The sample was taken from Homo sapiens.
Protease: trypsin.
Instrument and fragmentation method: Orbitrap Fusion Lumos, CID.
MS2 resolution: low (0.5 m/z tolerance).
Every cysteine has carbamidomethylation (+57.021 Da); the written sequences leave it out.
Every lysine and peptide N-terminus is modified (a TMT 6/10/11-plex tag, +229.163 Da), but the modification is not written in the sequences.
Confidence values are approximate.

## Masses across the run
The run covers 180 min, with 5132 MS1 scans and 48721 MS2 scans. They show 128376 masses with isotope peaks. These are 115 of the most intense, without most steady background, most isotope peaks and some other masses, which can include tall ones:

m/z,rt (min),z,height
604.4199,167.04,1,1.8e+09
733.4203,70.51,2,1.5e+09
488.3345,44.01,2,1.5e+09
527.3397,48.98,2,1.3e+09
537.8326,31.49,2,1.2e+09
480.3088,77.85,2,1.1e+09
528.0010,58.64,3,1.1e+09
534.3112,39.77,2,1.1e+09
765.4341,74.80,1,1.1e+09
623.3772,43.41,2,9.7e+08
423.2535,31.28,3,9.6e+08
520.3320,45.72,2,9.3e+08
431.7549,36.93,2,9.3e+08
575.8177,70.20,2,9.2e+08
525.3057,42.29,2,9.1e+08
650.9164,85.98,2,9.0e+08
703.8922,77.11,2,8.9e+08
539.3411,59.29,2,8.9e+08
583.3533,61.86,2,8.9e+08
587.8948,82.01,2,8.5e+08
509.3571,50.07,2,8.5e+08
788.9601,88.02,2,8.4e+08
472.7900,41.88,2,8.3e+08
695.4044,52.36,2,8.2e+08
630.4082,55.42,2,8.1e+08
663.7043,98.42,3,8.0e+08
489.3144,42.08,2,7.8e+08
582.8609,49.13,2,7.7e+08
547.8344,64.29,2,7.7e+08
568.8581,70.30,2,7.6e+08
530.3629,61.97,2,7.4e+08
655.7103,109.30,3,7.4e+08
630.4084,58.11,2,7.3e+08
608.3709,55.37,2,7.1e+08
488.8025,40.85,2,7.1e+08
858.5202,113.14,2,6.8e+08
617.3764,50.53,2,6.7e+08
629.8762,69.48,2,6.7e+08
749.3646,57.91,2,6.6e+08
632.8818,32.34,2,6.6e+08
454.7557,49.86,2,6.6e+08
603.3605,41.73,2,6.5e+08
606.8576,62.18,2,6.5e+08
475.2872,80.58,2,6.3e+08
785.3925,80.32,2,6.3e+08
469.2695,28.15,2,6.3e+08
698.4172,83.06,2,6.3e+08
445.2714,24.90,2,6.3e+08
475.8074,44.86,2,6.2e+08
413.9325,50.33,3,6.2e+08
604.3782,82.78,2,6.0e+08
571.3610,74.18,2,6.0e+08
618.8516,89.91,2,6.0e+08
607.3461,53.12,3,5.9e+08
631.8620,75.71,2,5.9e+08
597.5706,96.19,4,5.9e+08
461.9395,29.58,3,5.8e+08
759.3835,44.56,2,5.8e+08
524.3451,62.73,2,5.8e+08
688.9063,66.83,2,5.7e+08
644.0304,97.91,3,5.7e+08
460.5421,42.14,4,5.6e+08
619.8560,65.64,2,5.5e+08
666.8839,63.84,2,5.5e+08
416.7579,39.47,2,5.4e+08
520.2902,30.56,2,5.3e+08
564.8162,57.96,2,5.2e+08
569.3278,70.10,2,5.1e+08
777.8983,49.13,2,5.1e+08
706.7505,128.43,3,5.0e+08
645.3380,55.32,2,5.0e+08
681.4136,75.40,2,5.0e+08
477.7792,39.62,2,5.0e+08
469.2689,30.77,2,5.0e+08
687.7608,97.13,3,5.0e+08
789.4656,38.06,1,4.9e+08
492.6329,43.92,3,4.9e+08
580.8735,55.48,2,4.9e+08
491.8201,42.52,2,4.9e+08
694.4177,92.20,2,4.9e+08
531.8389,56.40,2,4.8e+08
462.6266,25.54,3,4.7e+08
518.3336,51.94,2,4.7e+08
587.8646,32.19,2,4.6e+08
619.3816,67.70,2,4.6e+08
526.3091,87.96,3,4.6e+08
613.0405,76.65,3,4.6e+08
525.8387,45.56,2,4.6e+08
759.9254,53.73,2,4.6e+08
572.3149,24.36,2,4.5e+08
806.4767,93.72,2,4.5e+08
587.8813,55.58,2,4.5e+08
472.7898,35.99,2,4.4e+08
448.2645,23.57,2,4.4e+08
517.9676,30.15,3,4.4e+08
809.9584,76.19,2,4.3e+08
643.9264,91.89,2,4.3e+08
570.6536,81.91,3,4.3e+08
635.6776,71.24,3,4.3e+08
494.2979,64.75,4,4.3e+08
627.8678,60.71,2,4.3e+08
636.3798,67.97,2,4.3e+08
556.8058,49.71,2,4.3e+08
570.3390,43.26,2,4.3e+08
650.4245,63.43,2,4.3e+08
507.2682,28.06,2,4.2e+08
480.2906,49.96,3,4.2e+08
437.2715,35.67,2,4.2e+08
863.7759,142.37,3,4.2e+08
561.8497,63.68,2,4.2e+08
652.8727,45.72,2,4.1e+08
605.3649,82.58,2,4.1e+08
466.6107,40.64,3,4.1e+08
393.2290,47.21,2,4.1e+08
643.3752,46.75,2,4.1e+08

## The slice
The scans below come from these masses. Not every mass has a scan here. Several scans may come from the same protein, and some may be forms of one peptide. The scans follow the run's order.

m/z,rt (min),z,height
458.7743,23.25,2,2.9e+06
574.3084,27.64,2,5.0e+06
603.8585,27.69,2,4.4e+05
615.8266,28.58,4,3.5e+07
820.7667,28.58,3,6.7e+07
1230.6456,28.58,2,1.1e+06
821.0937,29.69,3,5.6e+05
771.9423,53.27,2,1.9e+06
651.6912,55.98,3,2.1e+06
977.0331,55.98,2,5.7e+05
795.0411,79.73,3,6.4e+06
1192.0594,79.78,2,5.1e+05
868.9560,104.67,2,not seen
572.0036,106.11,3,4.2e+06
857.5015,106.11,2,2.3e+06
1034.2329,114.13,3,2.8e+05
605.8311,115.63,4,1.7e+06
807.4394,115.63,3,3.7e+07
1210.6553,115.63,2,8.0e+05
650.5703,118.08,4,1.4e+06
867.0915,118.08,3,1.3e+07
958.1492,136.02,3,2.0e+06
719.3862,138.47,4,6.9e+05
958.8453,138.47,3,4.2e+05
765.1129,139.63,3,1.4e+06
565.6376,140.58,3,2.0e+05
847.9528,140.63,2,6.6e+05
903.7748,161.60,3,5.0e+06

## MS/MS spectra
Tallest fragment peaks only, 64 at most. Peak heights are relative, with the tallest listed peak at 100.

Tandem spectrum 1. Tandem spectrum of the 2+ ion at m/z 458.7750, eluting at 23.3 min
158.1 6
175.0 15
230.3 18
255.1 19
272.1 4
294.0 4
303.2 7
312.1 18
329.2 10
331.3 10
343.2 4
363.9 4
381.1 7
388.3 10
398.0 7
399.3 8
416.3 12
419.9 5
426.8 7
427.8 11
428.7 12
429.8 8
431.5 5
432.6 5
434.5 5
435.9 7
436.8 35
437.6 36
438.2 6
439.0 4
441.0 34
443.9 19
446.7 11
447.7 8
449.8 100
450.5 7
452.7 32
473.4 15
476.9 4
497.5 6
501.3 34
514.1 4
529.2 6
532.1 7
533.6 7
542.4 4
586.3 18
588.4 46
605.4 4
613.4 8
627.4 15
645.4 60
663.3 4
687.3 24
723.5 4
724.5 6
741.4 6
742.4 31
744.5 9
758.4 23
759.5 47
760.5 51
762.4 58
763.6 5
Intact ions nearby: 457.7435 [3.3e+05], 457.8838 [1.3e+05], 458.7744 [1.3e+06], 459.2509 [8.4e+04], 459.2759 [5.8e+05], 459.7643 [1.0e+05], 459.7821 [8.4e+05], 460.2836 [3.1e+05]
Call: TGLSGPR
Estimated confidence: high, 99%
From: Autophagy-related protein 2 homolog A (ATG2A, Q2TAZ0)
Peak assignments: 158.1 = y1-17; 175.0 = y1; 255.1 = y2-17; 272.1 = y2; 303.2 = a1; 312.1 = y3-17; 329.2 = y3; 331.3 = b1; 388.3 = b2; 416.3 = y4; 449.8 = prec-18^2; 473.4 = a3; 501.3 = b3; 529.2 = y5; 586.3 = y6; 588.4 = b4; 627.4 = b5-18; 645.4 = b5; 742.4 = b6

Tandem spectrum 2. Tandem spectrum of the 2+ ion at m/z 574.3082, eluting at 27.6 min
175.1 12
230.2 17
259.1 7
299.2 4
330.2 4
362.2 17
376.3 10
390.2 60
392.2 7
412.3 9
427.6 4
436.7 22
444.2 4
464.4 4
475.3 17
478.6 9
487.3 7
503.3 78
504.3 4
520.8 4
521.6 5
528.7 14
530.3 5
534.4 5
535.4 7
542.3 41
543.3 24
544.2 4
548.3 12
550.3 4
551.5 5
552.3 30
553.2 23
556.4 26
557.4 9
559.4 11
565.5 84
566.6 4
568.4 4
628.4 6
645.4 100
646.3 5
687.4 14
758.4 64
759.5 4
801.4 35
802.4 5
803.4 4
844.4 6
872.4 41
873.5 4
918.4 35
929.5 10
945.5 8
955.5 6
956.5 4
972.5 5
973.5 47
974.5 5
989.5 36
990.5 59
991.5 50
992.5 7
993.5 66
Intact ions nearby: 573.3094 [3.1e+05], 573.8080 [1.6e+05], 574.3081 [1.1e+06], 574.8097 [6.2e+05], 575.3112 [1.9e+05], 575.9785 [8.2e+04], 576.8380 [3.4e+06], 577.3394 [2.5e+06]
Call: CLPSNATR
Estimated confidence: high, 99%
From: Phospholipase D2 (PLD2, O14939)
Peak assignments: 175.1 = y1; 259.1 = y2-17; 330.2 = y3-17; 362.2 = a1; 390.2 = b1; 444.2 = y4-17; 475.3 = a2; 503.3 = b2; 504.3 = b2 13C; 530.3 = y5-18; 548.3 = y5; 565.5 = prec-18^2; 628.4 = y6-17; 645.4 = y6; 646.3 = y6 13C; 687.4 = b4; 758.4 = y7; 759.5 = y7 13C; 801.4 = b5; 802.4 = b5 13C; 844.4 = a6; 872.4 = b6; 873.5 = b6 13C; 945.5 = a7; 955.5 = b7-18; 973.5 = b7; 974.5 = b7 13C

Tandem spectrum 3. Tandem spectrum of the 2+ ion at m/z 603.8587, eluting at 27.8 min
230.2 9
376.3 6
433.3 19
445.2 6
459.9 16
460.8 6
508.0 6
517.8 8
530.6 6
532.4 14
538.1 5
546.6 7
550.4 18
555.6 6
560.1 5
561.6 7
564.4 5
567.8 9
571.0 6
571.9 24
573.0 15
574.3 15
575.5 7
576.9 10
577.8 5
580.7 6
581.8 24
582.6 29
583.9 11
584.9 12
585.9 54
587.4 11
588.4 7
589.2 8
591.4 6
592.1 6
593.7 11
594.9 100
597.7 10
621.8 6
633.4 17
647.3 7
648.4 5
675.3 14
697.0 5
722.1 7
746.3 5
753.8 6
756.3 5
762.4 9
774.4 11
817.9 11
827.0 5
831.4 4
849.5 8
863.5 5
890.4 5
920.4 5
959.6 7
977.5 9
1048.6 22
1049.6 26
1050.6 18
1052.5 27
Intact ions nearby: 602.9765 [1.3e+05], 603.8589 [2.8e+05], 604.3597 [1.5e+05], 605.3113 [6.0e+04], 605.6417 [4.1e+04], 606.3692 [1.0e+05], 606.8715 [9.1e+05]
Call: GGTETVGK
Estimated confidence: high, 99%
From: Serine/threonine-protein kinase ULK1 (ULK1, O75385)
Peak assignments: 376.3 = y1; 433.3 = y2; 445.2 = b3; 532.4 = y3; 574.3 = b4; 594.9 = prec-18^2; 633.4 = y4; 647.3 = a5; 675.3 = b5; 756.3 = b6-18; 762.4 = y5; 774.4 = b6; 831.4 = b7; 863.5 = y6

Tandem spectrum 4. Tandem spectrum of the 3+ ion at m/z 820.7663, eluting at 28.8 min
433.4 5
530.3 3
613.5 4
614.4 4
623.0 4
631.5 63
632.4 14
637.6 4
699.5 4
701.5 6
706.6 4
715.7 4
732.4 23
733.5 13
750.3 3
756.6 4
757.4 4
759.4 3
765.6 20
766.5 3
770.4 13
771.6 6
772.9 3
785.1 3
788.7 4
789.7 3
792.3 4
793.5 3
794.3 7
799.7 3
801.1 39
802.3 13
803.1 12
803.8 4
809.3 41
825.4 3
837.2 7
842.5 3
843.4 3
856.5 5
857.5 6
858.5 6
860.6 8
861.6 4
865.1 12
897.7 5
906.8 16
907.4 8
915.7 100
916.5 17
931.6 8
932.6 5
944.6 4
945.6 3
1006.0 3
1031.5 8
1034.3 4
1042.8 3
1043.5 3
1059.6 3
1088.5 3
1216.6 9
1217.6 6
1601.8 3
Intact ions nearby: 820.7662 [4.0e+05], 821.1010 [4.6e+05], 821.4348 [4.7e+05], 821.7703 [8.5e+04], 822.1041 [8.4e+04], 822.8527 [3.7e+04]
Call: AAQQAASSSGQGQQAQTPTGK
Estimated confidence: high, 99%
From: Casein kinase I isoform alpha (CSNK1A1, P48729)
Peak assignments: 433.4 = y2; 530.3 = y8^2; 623.0 = y10^2; 631.5 = y4; 632.4 = y4 13C; 699.5 = b5; 701.5 = b13^2; 732.4 = y5; 733.5 = y5 13C; 765.6 = b14^2; 770.4 = b6; 771.6 = b6 13C; 801.1 = b15^2; 842.5 = y6-18; 857.5 = b7; 860.6 = y6; 861.6 = y6 13C; 865.1 = b16^2; 906.8 = b17-18^2; 915.7 = b17^2; 931.6 = y7; 932.6 = y7 13C; 944.6 = b8; 945.6 = b8 13C; 1031.5 = b9; 1059.6 = y8; 1088.5 = b10; 1216.6 = b11; 1217.6 = b11 13C

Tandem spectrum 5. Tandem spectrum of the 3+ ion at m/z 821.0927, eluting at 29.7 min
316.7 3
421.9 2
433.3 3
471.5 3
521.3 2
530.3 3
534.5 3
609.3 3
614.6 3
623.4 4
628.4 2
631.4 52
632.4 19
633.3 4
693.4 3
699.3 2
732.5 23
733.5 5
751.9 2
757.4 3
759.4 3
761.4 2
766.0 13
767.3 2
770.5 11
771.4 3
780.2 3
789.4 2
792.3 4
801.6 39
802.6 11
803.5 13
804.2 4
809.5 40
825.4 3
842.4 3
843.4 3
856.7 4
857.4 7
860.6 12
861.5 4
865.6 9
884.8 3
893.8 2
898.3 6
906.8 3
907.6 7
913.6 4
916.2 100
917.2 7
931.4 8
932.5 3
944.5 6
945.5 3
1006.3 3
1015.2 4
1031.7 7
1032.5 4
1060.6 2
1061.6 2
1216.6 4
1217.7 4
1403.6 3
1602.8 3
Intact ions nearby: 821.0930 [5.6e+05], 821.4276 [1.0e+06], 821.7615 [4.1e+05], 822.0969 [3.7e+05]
Call: AAQQAASSSGQGQQ[Deamidated]AQTPTGK
Estimated confidence: low, 45%
Other possibilities: AAQQAASSSGQ[Deamidated]GQQAQTPTGK (very low, 25%); AAQQAASSSGQGQ[Deamidated]QAQTPTGK (very low, 25%)
Localization is not certain.
From: Casein kinase I isoform alpha (CSNK1A1, P48729)
Peak assignments, assuming the first: 433.3 = y2; 534.5 = y3; 623.4 = y10^2; 628.4 = b4; 631.4 = y4; 632.4 = y4 13C; 699.3 = b5; 732.5 = y5; 733.5 = y5 13C; 759.4 = y13^2; 766.0 = b14^2; 770.5 = b6; 771.4 = b6 13C; 801.6 = b15^2; 842.4 = y6-18; 857.4 = b7; 860.6 = y6; 861.5 = y6 13C; 865.6 = b16^2; 913.6 = y7-18; 916.2 = b17^2; 931.4 = y7; 932.5 = y7 13C; 944.5 = b8; 945.5 = b8 13C; 1015.2 = b19^2; 1031.7 = b9; 1032.5 = b9 13C; 1060.6 = y8; 1216.6 = b11; 1217.7 = b11 13C

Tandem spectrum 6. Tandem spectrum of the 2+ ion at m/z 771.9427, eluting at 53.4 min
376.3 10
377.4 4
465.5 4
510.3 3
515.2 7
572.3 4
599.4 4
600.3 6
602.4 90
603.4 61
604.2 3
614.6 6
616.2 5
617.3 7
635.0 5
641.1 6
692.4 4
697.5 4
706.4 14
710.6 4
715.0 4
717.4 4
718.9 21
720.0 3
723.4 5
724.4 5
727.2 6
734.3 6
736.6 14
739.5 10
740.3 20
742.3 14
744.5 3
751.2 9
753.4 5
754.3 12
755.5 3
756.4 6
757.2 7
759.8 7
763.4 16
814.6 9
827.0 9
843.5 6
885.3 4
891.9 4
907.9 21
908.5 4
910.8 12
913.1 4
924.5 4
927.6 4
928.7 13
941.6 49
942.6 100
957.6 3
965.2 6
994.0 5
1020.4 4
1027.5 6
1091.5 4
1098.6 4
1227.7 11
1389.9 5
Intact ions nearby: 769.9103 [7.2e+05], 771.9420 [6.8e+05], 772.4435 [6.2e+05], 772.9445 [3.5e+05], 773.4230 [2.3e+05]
Call: SPTTPIDPEK
Estimated confidence: fairly high, 95%
From: Calmodulin-regulated spectrin-associated protein 2 (CAMSAP2, Q08AD1)
Peak assignments: 376.3 = y1; 602.4 = y3; 616.2 = b4; 717.4 = y4; 927.6 = y6; 941.6 = b7; 1020.4 = b8-18

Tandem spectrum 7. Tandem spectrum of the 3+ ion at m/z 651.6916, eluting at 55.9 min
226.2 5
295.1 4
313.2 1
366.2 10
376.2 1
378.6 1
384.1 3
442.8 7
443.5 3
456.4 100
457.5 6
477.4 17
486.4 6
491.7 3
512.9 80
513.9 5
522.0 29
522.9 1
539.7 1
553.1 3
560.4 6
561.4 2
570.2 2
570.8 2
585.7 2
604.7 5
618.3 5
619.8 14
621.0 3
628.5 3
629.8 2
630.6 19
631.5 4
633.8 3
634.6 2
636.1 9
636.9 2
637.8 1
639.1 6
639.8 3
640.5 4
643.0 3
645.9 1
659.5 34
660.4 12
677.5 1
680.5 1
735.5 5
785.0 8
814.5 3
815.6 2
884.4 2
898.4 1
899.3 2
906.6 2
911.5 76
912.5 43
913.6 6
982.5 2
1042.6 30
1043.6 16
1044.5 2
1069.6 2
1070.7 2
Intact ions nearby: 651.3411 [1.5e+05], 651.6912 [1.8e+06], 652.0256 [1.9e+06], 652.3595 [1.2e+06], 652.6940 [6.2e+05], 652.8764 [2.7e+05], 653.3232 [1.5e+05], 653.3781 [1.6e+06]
Call: SSGVVPQSAPPVPTASSR
Estimated confidence: fairly high, 90%
From: ETS translocation variant 3 (ETV3, P41162)
Peak assignments: 456.4 = y9^2; 491.7 = y10^2; 512.9 = b9-18^2; 522.0 = b9^2; 560.4 = b4; 561.4 = b4 13C; 618.3 = y6; 659.5 = b5; 660.4 = b5 13C; 814.5 = y8; 815.6 = y8 13C; 911.5 = y9; 912.5 = y9 13C; 982.5 = y10; 1042.6 = b9; 1043.6 = b9 13C; 1069.6 = y11; 1070.7 = y11 13C

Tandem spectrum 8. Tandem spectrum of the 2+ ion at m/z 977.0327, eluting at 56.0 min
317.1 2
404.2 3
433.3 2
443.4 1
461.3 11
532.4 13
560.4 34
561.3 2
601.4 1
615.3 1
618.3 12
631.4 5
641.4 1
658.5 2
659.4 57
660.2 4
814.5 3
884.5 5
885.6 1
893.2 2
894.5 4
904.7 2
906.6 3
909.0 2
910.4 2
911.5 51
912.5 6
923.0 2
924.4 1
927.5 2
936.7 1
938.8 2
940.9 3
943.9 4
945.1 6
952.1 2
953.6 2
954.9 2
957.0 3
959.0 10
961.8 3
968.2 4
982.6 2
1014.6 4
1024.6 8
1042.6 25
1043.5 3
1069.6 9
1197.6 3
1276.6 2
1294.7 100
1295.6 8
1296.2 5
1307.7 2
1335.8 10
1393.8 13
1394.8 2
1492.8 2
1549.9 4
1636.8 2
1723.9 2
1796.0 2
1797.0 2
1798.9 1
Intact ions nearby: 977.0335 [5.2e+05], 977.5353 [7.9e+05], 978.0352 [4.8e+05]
The same neutral mass as scan 7, at another charge and at about the same time. The peaks in common include that scan's b4, b5, b9, y6, y8, y9 and y11.
Call: SSGVVPQSAPPVPTASSR
Estimated confidence: high, 99%
From: ETS translocation variant 3 (ETV3, P41162)
Peak assignments: 404.2 = b2; 433.3 = a3; 461.3 = b3; 532.4 = a4; 560.4 = b4; 561.3 = b4 13C; 618.3 = y6; 631.4 = a5; 641.4 = b5-18; 659.4 = b5; 660.2 = b5 13C; 814.5 = y8; 884.5 = b7; 885.6 = b7 13C; 894.5 = y9-17; 911.5 = y9; 912.5 = y9 13C; 968.2 = prec-18^2; 1014.6 = a9; 1024.6 = b9-18; 1042.6 = b9; 1043.5 = b9 13C; 1069.6 = y11; 1197.6 = y12; 1294.7 = y13; 1295.6 = y13 13C; 1335.8 = b12; 1393.8 = y14; 1394.8 = y14 13C; 1549.9 = y16

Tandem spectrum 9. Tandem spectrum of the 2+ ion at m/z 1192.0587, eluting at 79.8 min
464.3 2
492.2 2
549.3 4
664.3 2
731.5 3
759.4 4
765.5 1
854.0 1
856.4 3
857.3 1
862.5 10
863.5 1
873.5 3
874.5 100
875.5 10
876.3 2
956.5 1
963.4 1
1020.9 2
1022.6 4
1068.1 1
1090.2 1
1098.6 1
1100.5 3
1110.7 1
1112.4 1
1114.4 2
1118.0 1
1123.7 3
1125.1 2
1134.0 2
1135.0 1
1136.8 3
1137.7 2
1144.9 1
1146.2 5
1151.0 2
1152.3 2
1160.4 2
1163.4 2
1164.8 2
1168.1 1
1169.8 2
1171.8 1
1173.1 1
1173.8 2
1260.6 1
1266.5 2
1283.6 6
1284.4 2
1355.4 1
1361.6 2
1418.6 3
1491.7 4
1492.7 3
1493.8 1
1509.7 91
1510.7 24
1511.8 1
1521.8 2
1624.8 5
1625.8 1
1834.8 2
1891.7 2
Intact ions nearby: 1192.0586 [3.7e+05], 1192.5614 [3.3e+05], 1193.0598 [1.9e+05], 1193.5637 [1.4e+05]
Call: DFGPIDPECTCPTCQK
Estimated confidence: high, 99%
From: Queuine tRNA-ribosyltransferase catalytic subunit 1 (QTRT1, Q9BXR0)
Peak assignments: 549.3 = b3; 731.5 = a5; 759.4 = b5; 765.5 = y4; 856.4 = b6-18; 857.3 = b6-18 13C; 862.5 = y5; 863.5 = y5 13C; 874.5 = b6; 875.5 = b6 13C; 1022.6 = y6; 1100.5 = b8; 1123.7 = y7; 1260.6 = b9; 1283.6 = y8; 1284.4 = y8 13C; 1361.6 = b10; 1491.7 = y10-18; 1509.7 = y10; 1510.7 = y10 13C; 1624.8 = y11; 1625.8 = y11 13C

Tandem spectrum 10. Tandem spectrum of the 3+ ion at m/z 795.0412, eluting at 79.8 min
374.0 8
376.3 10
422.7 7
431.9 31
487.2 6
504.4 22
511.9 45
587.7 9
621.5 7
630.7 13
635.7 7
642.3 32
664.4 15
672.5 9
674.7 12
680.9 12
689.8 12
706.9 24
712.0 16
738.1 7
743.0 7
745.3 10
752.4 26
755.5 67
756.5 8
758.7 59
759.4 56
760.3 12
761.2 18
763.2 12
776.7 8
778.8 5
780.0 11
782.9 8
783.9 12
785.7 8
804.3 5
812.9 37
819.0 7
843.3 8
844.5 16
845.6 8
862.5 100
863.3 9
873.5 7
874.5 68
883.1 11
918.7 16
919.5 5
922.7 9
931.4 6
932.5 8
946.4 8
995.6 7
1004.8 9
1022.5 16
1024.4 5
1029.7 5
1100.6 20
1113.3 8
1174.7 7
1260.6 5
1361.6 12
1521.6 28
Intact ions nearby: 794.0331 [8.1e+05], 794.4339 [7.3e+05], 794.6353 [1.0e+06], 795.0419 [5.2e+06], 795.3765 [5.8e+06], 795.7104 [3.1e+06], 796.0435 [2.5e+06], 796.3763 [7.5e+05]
The same neutral mass as scan 9, in a different charge state and at about the same time. The peaks in common include that scan's b5, b6, b8, b9, b10, y5 and y6.
Call: DFGPIDPECTCPTCQK
Estimated confidence: high, 99%
From: Queuine tRNA-ribosyltransferase catalytic subunit 1 (QTRT1, Q9BXR0)
Peak assignments: 376.3 = y1; 431.9 = y5^2; 487.2 = y2-17; 504.4 = y2; 511.9 = y6^2; 630.7 = b9^2; 642.3 = y8^2; 664.4 = y3; 672.5 = b10-18^2; 706.9 = y9^2; 752.4 = b11-18^2; 755.5 = y10^2; 759.4 = b5; 760.3 = b5 13C; 761.2 = b11^2; 812.9 = y11^2; 844.5 = y5-18; 845.6 = y5-18 13C; 862.5 = y5; 863.3 = y5 13C; 874.5 = b6; 931.4 = b14-18^2; 946.4 = y14^2; 995.6 = b15-18^2; 1004.8 = b15^2; 1022.5 = y6; 1100.6 = b8; 1260.6 = b9; 1361.6 = b10; 1521.6 = b11

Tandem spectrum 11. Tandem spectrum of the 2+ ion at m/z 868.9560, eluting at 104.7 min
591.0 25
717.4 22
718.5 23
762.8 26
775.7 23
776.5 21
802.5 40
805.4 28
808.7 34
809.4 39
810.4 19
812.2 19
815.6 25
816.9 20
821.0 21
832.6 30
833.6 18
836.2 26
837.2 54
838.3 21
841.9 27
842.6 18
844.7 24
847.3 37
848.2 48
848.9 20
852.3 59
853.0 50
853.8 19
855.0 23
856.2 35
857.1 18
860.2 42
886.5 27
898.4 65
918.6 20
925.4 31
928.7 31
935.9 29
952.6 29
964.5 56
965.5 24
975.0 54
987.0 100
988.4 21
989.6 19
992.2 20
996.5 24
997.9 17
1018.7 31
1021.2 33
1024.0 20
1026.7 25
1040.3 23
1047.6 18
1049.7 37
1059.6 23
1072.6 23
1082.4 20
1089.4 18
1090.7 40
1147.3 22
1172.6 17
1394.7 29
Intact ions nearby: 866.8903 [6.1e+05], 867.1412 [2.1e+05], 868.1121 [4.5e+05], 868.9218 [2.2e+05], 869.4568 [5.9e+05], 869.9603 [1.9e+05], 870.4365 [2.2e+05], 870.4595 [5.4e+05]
Call: LSLQQEMLMQMR
Estimated confidence: fairly high, 90%
From: Calmodulin-regulated spectrin-associated protein 2 (CAMSAP2, Q08AD1)
Peak assignments: 809.4 = y6; 810.4 = y6 13C; 860.2 = prec-18^2; 928.7 = b6; 1059.6 = b7; 1172.6 = b8; 1394.7 = y11

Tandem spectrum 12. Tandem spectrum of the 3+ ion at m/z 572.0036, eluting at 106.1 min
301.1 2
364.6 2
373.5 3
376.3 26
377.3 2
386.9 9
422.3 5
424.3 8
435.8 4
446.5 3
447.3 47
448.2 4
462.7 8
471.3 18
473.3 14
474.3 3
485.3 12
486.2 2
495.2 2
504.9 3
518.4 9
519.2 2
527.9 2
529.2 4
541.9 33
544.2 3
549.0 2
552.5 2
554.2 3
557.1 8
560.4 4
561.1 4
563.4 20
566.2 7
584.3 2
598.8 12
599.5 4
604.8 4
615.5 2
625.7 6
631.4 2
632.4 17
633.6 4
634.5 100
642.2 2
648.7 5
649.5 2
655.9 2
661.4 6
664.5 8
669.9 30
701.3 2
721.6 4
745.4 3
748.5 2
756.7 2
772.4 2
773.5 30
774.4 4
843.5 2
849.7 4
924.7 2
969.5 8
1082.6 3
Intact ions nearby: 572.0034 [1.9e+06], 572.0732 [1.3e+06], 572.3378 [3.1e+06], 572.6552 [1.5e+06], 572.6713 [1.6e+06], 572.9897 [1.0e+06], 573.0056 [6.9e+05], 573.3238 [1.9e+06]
Call: DMPSIPVLNAAK
Estimated confidence: high, 99%
From: Calmodulin-regulated spectrin-associated protein 2 (CAMSAP2, Q08AD1)
Peak assignments: 376.3 = y1; 377.3 = y1 13C; 435.8 = b6^2; 447.3 = y2; 471.3 = y7^2; 485.3 = b7^2; 518.4 = y3; 519.2 = y3 13C; 541.9 = b8^2; 598.8 = b9^2; 632.4 = y4; 633.6 = y4 13C; 634.5 = b10^2; 669.9 = b11^2; 773.5 = b5; 774.4 = b5 13C; 969.5 = b7; 1082.6 = b8

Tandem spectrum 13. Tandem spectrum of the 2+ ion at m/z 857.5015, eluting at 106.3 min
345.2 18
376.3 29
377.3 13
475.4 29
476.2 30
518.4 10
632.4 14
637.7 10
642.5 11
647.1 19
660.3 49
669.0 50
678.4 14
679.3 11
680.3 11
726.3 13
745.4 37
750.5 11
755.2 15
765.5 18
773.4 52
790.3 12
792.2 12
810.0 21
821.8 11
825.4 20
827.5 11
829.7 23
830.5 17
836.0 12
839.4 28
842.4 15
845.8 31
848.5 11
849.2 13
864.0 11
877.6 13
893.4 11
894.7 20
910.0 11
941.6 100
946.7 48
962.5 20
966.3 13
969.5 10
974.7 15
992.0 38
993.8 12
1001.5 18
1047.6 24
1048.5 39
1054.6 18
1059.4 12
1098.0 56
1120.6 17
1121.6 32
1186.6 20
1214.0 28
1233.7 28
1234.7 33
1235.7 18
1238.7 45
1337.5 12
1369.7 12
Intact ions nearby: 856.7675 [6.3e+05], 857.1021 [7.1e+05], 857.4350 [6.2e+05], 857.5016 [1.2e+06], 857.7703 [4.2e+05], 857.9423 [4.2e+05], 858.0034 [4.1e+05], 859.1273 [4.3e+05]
The same neutral mass as scan 12, at another charge and at about the same time. Recurring here: that scan's b5, b7, y1, y3 and y4.
Call: DMPSIPVLNAAK
Estimated confidence: high, 99%
From: Calmodulin-regulated spectrin-associated protein 2 (CAMSAP2, Q08AD1)
Peak assignments: 345.2 = b1; 376.3 = y1; 476.2 = b2; 518.4 = y3; 632.4 = y4; 660.3 = b4; 745.4 = y5; 773.4 = b5; 827.5 = y6-17; 842.4 = a6; 848.5 = prec-18^2; 941.6 = y7; 969.5 = b7; 1054.6 = y8; 1238.7 = y10; 1369.7 = y11

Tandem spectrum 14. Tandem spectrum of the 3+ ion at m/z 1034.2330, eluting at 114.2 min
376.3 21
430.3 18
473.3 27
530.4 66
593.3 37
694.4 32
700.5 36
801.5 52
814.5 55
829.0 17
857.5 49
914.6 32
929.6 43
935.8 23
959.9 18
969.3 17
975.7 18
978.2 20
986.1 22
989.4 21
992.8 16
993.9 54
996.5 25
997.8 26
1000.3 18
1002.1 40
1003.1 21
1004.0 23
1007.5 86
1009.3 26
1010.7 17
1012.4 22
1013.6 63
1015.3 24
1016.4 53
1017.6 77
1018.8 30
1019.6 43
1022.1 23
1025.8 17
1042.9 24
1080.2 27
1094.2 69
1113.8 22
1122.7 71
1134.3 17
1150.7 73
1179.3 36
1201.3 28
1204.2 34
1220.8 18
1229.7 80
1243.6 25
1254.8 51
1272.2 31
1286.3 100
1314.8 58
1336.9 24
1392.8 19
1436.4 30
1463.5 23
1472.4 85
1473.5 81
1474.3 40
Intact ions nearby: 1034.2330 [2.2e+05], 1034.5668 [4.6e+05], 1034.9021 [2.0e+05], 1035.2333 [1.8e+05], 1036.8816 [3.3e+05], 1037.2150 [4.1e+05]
Call: SLYTYCPETEEINKLTGIGPK
Estimated confidence: high, 99%
From: Calmodulin-regulated spectrin-associated protein 2 (CAMSAP2, Q08AD1)
Peak assignments: 376.3 = y1; 430.3 = b2; 473.3 = y2; 530.4 = y3; 593.3 = b3; 694.4 = b4; 700.5 = y5; 801.5 = y6; 814.5 = y11^2; 857.5 = b5; 914.6 = y7; 929.6 = y13^2; 993.9 = y14^2; 1017.6 = b6; 1042.9 = y15^2; 1094.2 = b14^2; 1113.8 = y16-18^2; 1122.7 = y16^2; 1150.7 = b15^2; 1201.3 = b16^2; 1204.2 = y17^2; 1220.8 = b17-18^2; 1229.7 = b17^2; 1243.6 = b8; 1254.8 = y18^2; 1286.3 = b18^2; 1314.8 = b19^2; 1392.8 = y20^2

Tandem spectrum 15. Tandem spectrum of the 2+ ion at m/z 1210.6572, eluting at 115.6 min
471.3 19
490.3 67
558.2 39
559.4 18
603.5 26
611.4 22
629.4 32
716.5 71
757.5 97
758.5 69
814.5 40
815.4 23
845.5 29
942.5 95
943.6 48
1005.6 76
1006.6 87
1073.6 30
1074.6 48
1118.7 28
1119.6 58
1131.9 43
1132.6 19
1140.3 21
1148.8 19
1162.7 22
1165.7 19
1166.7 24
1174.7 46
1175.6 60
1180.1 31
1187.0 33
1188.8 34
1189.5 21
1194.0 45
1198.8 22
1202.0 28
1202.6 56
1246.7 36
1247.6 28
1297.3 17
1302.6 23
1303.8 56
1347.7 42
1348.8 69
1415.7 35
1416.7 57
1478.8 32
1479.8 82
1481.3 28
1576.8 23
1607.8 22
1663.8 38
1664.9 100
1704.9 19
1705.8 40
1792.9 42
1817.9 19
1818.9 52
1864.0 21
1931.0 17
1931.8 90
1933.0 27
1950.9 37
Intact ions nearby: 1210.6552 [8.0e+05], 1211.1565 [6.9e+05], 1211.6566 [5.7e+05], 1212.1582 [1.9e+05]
Call: QLSAQGQMTQLCELINK
Estimated confidence: high, 99%
From: COP9 signalosome complex subunit 3 (COPS3, Q9UNS2)
Peak assignments: 471.3 = b2; 490.3 = y2; 558.2 = b3; 559.4 = b3 13C; 603.5 = y3; 611.4 = b4-18; 629.4 = b4; 716.5 = y4; 757.5 = b5; 814.5 = b6; 815.4 = b6 13C; 845.5 = y5; 942.5 = b7; 943.6 = b7 13C; 1005.6 = y6; 1073.6 = b8; 1118.7 = y7; 1174.7 = b9; 1202.0 = prec-18^2; 1202.6 = prec-17^2; 1246.7 = y8; 1247.6 = y8 13C; 1302.6 = b10; 1347.7 = y9; 1415.7 = b11; 1478.8 = y10; 1663.8 = y12; 1704.9 = b13; 1817.9 = b14; 1931.0 = b15

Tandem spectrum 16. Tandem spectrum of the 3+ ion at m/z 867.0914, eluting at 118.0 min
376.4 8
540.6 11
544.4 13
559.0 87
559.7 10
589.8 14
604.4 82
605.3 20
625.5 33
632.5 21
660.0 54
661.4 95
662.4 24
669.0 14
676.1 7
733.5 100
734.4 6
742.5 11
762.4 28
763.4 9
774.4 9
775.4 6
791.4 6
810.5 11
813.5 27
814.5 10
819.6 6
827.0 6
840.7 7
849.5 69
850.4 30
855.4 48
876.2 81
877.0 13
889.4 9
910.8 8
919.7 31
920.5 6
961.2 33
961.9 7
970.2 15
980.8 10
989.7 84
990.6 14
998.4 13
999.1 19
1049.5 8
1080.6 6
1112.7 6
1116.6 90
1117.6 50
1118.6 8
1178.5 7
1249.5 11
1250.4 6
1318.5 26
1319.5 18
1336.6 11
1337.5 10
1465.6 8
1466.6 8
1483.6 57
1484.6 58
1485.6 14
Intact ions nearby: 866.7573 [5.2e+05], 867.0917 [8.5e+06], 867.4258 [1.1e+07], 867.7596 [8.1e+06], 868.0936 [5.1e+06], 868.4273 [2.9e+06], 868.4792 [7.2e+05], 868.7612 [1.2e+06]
Call: YFAYDCEASFPGISTGPMK
Estimated confidence: high, 99%
From: Laminin subunit beta-1 (LAMB1, P07942)
Peak assignments: 376.4 = y1; 559.0 = y9^2; 589.8 = b7^2; 604.4 = y3; 605.3 = y3 13C; 625.5 = b8^2; 632.5 = y10^2; 660.0 = b9-18^2; 661.4 = y4; 662.4 = y4 13C; 669.0 = b9^2; 676.1 = y11^2; 733.5 = b10-18^2; 742.5 = b10^2; 762.4 = y5; 763.4 = y5 13C; 774.4 = b4; 775.4 = b4 13C; 810.5 = b12-18^2; 819.6 = b12^2; 849.5 = y6; 850.4 = y6 13C; 876.2 = b13^2; 889.4 = b5; 919.7 = b14^2; 961.2 = b15-18^2; 970.2 = b15^2; 989.7 = b16-18^2; 998.4 = b16^2; 1049.5 = b6; 1112.7 = b18^2; 1116.6 = y9; 1117.6 = y9 13C; 1178.5 = b7; 1249.5 = b8; 1250.4 = b8 13C; 1318.5 = b9-18; 1319.5 = b9-18 13C; 1336.6 = b9; 1337.5 = b9 13C; 1465.6 = b10-18; 1466.6 = b10-18 13C; 1483.6 = b10; 1484.6 = b10 13C

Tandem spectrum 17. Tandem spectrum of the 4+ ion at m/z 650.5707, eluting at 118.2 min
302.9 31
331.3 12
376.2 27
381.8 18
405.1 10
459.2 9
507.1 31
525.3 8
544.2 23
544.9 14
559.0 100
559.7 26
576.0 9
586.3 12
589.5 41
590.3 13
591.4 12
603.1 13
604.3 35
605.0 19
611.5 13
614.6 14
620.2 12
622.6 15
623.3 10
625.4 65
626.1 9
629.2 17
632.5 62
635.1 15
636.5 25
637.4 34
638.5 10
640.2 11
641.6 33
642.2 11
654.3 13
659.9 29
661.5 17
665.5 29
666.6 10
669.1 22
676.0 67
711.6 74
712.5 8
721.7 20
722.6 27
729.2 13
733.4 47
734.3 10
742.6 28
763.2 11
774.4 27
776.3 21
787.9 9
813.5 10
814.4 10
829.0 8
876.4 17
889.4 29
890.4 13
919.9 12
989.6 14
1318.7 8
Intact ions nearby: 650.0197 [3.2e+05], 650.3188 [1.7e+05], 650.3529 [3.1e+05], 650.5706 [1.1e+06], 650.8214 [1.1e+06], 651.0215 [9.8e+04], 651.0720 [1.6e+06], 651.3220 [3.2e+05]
The same neutral mass as scan 16, at another charge and at about the same time. The peaks in common include that scan's b13^2, b14^2, y1, y3, y4, y9^2, y10^2 and y11^2.
Call: YFAYDCEASFPGISTGPMK
Estimated confidence: high, 99%
From: Laminin subunit beta-1 (LAMB1, P07942)
Peak assignments: 302.9 = y3^2; 331.3 = y4^2; 376.2 = y1; 381.8 = y5^2; 507.1 = y2; 559.0 = y9^2; 604.3 = y3; 625.4 = b8^2; 632.5 = y10^2; 659.9 = b9-18^2; 661.5 = y4; 676.0 = y11^2; 711.6 = y12^2; 733.4 = b10-18^2; 742.6 = b10^2; 774.4 = b4; 776.3 = y13^2; 876.4 = b13^2; 889.4 = b5; 890.4 = b5 13C; 919.9 = b14^2; 989.6 = b16-18^2

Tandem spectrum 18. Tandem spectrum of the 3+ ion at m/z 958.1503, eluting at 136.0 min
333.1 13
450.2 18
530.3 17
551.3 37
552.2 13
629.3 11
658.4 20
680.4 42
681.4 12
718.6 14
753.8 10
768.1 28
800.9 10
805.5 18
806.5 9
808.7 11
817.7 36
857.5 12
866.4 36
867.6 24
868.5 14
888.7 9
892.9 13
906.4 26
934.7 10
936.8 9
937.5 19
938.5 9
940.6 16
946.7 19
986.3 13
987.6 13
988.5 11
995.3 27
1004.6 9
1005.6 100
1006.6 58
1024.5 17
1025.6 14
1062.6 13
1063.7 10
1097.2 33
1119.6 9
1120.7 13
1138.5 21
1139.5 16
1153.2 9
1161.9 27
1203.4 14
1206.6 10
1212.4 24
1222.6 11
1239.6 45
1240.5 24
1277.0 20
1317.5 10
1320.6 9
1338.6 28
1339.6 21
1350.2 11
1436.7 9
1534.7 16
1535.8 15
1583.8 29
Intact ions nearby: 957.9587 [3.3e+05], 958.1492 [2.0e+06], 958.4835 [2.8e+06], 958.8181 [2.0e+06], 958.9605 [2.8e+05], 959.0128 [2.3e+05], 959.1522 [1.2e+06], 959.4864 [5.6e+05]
Call: SLDIFTVGGSGDGVVTNSAWETFQR
Estimated confidence: high, 99%
From: Laminin subunit beta-1 (LAMB1, P07942)
Peak assignments: 450.2 = y3; 551.3 = y4; 552.2 = y4 13C; 658.4 = b4; 680.4 = y5; 681.4 = y5 13C; 718.6 = b13^2; 768.1 = b14^2; 805.5 = b5 or y14^2; 817.7 = b15^2; 866.4 = y6; 867.6 = y6 13C; 906.4 = b6 or y17^2; 934.7 = y18^2; 937.5 = y7; 938.5 = y7 13C; 1005.6 = b7; 1006.6 = b7 13C; 1024.5 = y8; 1025.6 = y8 13C; 1062.6 = b8; 1063.7 = b8 13C; 1097.2 = b20^2; 1119.6 = b9; 1138.5 = y9; 1139.5 = y9 13C; 1161.9 = b21^2; 1206.6 = b10; 1212.4 = b22^2; 1239.6 = y10; 1240.5 = y10 13C; 1320.6 = y11-18; 1338.6 = y11; 1339.6 = y11 13C; 1350.2 = b24^2; 1534.7 = b14; 1535.8 = b14 13C

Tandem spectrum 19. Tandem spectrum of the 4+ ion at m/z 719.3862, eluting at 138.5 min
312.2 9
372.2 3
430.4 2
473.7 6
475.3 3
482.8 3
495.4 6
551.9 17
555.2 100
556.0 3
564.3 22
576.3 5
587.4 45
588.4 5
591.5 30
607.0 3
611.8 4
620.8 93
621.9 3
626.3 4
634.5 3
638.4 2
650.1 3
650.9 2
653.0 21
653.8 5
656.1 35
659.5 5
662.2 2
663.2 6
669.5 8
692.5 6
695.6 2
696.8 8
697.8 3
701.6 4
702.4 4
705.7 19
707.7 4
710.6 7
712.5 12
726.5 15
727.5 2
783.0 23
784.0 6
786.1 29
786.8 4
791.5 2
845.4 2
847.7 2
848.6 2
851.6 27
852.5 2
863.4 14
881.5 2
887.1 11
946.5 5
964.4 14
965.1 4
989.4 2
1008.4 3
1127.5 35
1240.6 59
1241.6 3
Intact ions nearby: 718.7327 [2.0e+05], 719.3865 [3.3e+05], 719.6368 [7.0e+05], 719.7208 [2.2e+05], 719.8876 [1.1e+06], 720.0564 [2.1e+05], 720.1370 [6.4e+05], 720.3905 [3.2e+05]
Call: CTSNPAEIAMFLEPLDLPNKR
Estimated confidence: high, 99%
From: Sentrin-specific protease 8 (SENP8, Q96LD8)
Peak assignments: 551.9 = b8^2; 587.4 = b9^2; 591.5 = y8^2; 653.0 = b10^2; 656.1 = y9^2; 692.5 = b4; 712.5 = y10^2; 726.5 = b11^2; 783.0 = b12^2; 786.1 = y11^2; 851.6 = y12^2; 887.1 = y13^2 or b14-18^2; 989.4 = b7

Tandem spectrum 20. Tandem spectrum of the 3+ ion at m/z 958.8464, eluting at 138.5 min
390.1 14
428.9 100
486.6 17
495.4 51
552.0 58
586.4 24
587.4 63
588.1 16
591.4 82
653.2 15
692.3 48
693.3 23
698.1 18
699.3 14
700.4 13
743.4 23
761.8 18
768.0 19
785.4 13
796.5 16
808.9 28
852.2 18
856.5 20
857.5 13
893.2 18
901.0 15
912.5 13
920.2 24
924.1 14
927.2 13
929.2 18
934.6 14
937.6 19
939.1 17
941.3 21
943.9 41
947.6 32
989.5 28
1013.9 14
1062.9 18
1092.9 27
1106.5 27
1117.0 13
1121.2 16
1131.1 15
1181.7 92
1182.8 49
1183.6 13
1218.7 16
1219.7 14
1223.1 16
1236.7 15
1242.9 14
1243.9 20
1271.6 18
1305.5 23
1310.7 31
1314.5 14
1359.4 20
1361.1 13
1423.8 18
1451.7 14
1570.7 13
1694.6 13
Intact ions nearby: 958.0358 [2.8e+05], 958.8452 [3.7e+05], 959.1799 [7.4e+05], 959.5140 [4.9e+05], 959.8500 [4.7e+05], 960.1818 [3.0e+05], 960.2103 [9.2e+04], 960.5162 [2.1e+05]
Same neutral mass as scan 19, at another charge and at about the same time. The peaks in common include that scan's b4, b7, b8^2, b9^2 and y8^2.
Call: CTSNPAEIAMFLEPLDLPNKR
Estimated confidence: high, 99%
From: Sentrin-specific protease 8 (SENP8, Q96LD8)
Peak assignments: 390.1 = b1; 428.9 = y5^2; 495.4 = b7^2; 552.0 = b8^2; 587.4 = b9^2; 591.4 = y8^2; 692.3 = b4; 693.3 = b4 13C; 743.4 = y4; 856.5 = y5; 857.5 = y5 13C; 934.6 = y14-18^2; 943.9 = y14^2 or b15-18^2; 989.5 = b7; 1181.7 = y8; 1182.8 = y8 13C; 1310.7 = y9; 1423.8 = y10; 1451.7 = b11

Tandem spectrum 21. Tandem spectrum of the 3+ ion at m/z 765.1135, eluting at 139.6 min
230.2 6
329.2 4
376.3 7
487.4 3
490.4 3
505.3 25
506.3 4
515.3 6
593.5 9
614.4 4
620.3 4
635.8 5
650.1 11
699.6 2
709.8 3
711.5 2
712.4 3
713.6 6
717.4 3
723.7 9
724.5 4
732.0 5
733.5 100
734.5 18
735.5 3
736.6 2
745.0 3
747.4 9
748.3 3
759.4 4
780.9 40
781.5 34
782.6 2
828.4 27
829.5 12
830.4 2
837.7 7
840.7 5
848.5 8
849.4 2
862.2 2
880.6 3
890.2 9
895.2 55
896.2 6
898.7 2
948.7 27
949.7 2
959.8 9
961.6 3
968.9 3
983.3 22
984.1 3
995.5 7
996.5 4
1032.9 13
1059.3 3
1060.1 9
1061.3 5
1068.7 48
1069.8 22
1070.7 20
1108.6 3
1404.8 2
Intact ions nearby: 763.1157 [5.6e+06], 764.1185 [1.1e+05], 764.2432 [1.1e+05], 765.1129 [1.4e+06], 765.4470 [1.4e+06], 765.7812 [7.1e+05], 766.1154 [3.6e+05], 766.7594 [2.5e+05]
Call: VGEVVDKLFDLDEK
Estimated confidence: high, 99%
From: Protein SAAL1 (SAAL1, Q96ER3)
Peak assignments: 329.2 = b1; 376.3 = y1; 505.3 = y2; 506.3 = y2 13C; 515.3 = b3; 593.5 = b7^2; 614.4 = b4; 620.3 = y3; 650.1 = b8^2; 713.6 = b5; 723.7 = b9^2; 733.5 = y8^2 or y4; 780.9 = b10^2; 828.4 = b6; 829.5 = b6 13C; 837.7 = b11^2; 840.7 = y10^2; 848.5 = y5; 849.4 = y5 13C; 890.2 = y11^2; 895.2 = b12^2; 959.8 = b13^2; 983.3 = y13^2; 995.5 = y6; 996.5 = y6 13C; 1108.6 = y7

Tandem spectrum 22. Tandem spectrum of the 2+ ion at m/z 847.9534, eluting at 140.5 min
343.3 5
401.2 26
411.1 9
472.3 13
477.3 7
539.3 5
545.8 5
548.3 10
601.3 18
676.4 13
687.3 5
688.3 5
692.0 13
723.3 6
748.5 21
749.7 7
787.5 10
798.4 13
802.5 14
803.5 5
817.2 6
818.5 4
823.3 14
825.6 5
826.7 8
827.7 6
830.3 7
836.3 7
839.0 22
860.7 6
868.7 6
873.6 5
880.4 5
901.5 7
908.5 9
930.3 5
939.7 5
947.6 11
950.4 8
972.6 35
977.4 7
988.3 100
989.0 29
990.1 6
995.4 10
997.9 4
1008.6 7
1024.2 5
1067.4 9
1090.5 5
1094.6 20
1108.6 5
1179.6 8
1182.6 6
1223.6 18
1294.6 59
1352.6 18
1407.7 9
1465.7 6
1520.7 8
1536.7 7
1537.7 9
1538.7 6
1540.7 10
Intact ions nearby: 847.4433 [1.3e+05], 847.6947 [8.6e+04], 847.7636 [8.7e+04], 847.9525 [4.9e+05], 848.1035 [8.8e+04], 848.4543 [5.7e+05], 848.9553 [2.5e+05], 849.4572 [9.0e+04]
Call: LEEFCSLADLIR
Estimated confidence: high, 99%
From: Breast carcinoma-amplified sequence 4 (BCAS4, Q8TDM0)
Peak assignments: 343.3 = b1; 401.2 = y3; 472.3 = b2; 601.3 = b3; 748.5 = b4; 787.5 = y7; 839.0 = prec-18^2; 880.4 = a5; 908.5 = b5; 947.6 = y8; 977.4 = b6-18; 995.4 = b6; 1090.5 = b7-18; 1094.6 = y9; 1108.6 = b7; 1179.6 = b8; 1223.6 = y10; 1294.6 = b9; 1352.6 = y11; 1407.7 = b10; 1520.7 = b11

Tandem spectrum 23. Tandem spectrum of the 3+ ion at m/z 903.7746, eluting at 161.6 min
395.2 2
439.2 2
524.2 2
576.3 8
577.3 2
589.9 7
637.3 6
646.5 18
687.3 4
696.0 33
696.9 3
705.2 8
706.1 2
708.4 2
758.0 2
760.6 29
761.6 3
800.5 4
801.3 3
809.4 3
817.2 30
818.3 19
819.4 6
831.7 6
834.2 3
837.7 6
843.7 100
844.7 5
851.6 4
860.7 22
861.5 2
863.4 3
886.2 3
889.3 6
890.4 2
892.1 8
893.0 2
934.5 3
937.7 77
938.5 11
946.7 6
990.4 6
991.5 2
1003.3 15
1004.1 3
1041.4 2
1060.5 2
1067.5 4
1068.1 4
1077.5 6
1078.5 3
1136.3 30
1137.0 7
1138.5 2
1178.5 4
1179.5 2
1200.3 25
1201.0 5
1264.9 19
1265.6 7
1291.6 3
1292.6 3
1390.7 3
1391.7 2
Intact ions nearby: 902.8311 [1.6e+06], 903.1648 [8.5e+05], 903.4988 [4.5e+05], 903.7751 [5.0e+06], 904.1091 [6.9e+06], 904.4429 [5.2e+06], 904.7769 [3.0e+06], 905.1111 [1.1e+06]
Call: GVDNTFADELVELSTALEHQEY
Estimated confidence: high, 99%
From: Complement component 1 Q subcomponent-binding protein, mitochondrial (C1QBP, Q07021)
Peak assignments: 439.2 = y3; 576.3 = y4; 577.3 = y4 13C; 646.5 = b10^2; 696.0 = b11^2; 705.2 = y5; 706.1 = y5 13C; 760.6 = b12^2; 817.2 = b13^2; 818.3 = y6; 819.4 = y6 13C; 860.7 = b14^2; 863.4 = b6; 889.3 = y7; 890.4 = y7 13C; 934.5 = b7; 937.7 = b16-18^2; 990.4 = y8; 991.5 = y8 13C; 1003.3 = b17^2; 1067.5 = b18^2; 1077.5 = y9; 1078.5 = y9 13C; 1136.3 = b19^2; 1178.5 = b9; 1179.5 = b9 13C; 1200.3 = b20^2; 1264.9 = b21^2; 1291.6 = b10; 1390.7 = b11; 1391.7 = b11 13C

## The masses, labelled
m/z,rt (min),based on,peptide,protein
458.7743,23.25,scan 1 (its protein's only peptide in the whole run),TGLSGPR,ATG2A (rests on one peptide)
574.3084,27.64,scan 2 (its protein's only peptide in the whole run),CLPSNATR,PLD2 (rests on one peptide)
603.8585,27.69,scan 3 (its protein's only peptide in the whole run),GGTETVGK,ULK1 (rests on one peptide)
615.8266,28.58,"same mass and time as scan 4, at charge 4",AAQQAASSSGQGQQAQTPTGK,CSNK1A1
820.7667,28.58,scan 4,AAQQAASSSGQGQQAQTPTGK,CSNK1A1
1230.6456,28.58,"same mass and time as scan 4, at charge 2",AAQQAASSSGQGQQAQTPTGK,CSNK1A1
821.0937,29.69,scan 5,AAQQAASSSGQGQQ[Deamidated]AQTPTGK (site uncertain),CSNK1A1
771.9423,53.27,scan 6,SPTTPIDPEK,CAMSAP2
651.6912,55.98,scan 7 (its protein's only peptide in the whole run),SSGVVPQSAPPVPTASSR,ETV3 (rests on one peptide)
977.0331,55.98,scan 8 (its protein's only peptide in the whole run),SSGVVPQSAPPVPTASSR,ETV3 (rests on one peptide)
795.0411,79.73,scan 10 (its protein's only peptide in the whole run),DFGPIDPECTCPTCQK,QTRT1 (rests on one peptide)
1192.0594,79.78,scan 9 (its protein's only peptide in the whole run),DFGPIDPECTCPTCQK,QTRT1 (rests on one peptide)
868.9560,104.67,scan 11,LSLQQEMLMQMR,CAMSAP2
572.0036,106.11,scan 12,DMPSIPVLNAAK,CAMSAP2
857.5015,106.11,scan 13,DMPSIPVLNAAK,CAMSAP2
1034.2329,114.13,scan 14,SLYTYCPETEEINKLTGIGPK,CAMSAP2
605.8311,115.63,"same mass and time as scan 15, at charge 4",QLSAQGQMTQLCELINK,COPS3
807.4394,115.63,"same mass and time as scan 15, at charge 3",QLSAQGQMTQLCELINK,COPS3
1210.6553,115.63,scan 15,QLSAQGQMTQLCELINK,COPS3
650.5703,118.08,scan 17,YFAYDCEASFPGISTGPMK,LAMB1
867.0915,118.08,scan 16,YFAYDCEASFPGISTGPMK,LAMB1
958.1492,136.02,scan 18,SLDIFTVGGSGDGVVTNSAWETFQR,LAMB1
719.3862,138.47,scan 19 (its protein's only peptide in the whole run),CTSNPAEIAMFLEPLDLPNKR,SENP8 (rests on one peptide)
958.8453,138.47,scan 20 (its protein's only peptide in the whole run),CTSNPAEIAMFLEPLDLPNKR,SENP8 (rests on one peptide)
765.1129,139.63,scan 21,VGEVVDKLFDLDEK,SAAL1
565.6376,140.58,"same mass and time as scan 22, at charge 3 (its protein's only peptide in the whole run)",LEEFCSLADLIR,BCAS4 (rests on one peptide)
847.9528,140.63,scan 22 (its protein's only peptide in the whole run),LEEFCSLADLIR,BCAS4 (rests on one peptide)
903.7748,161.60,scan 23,GVDNTFADELVELSTALEHQEY,C1QBP

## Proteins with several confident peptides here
- Scans 6, 11, 12, 13 and 14: 4 peptides of Calmodulin-regulated spectrin-associated protein 2 (CAMSAP2, Q08AD1). These scans cover residues 357-368, 862-871, 912-923 and 1411-1431 of its 1489 residues.
- Scans 16, 17 and 18: 2 peptides of Laminin subunit beta-1 (LAMB1, P07942). These scans cover residues 165-183 and 712-736 of its 1786 residues.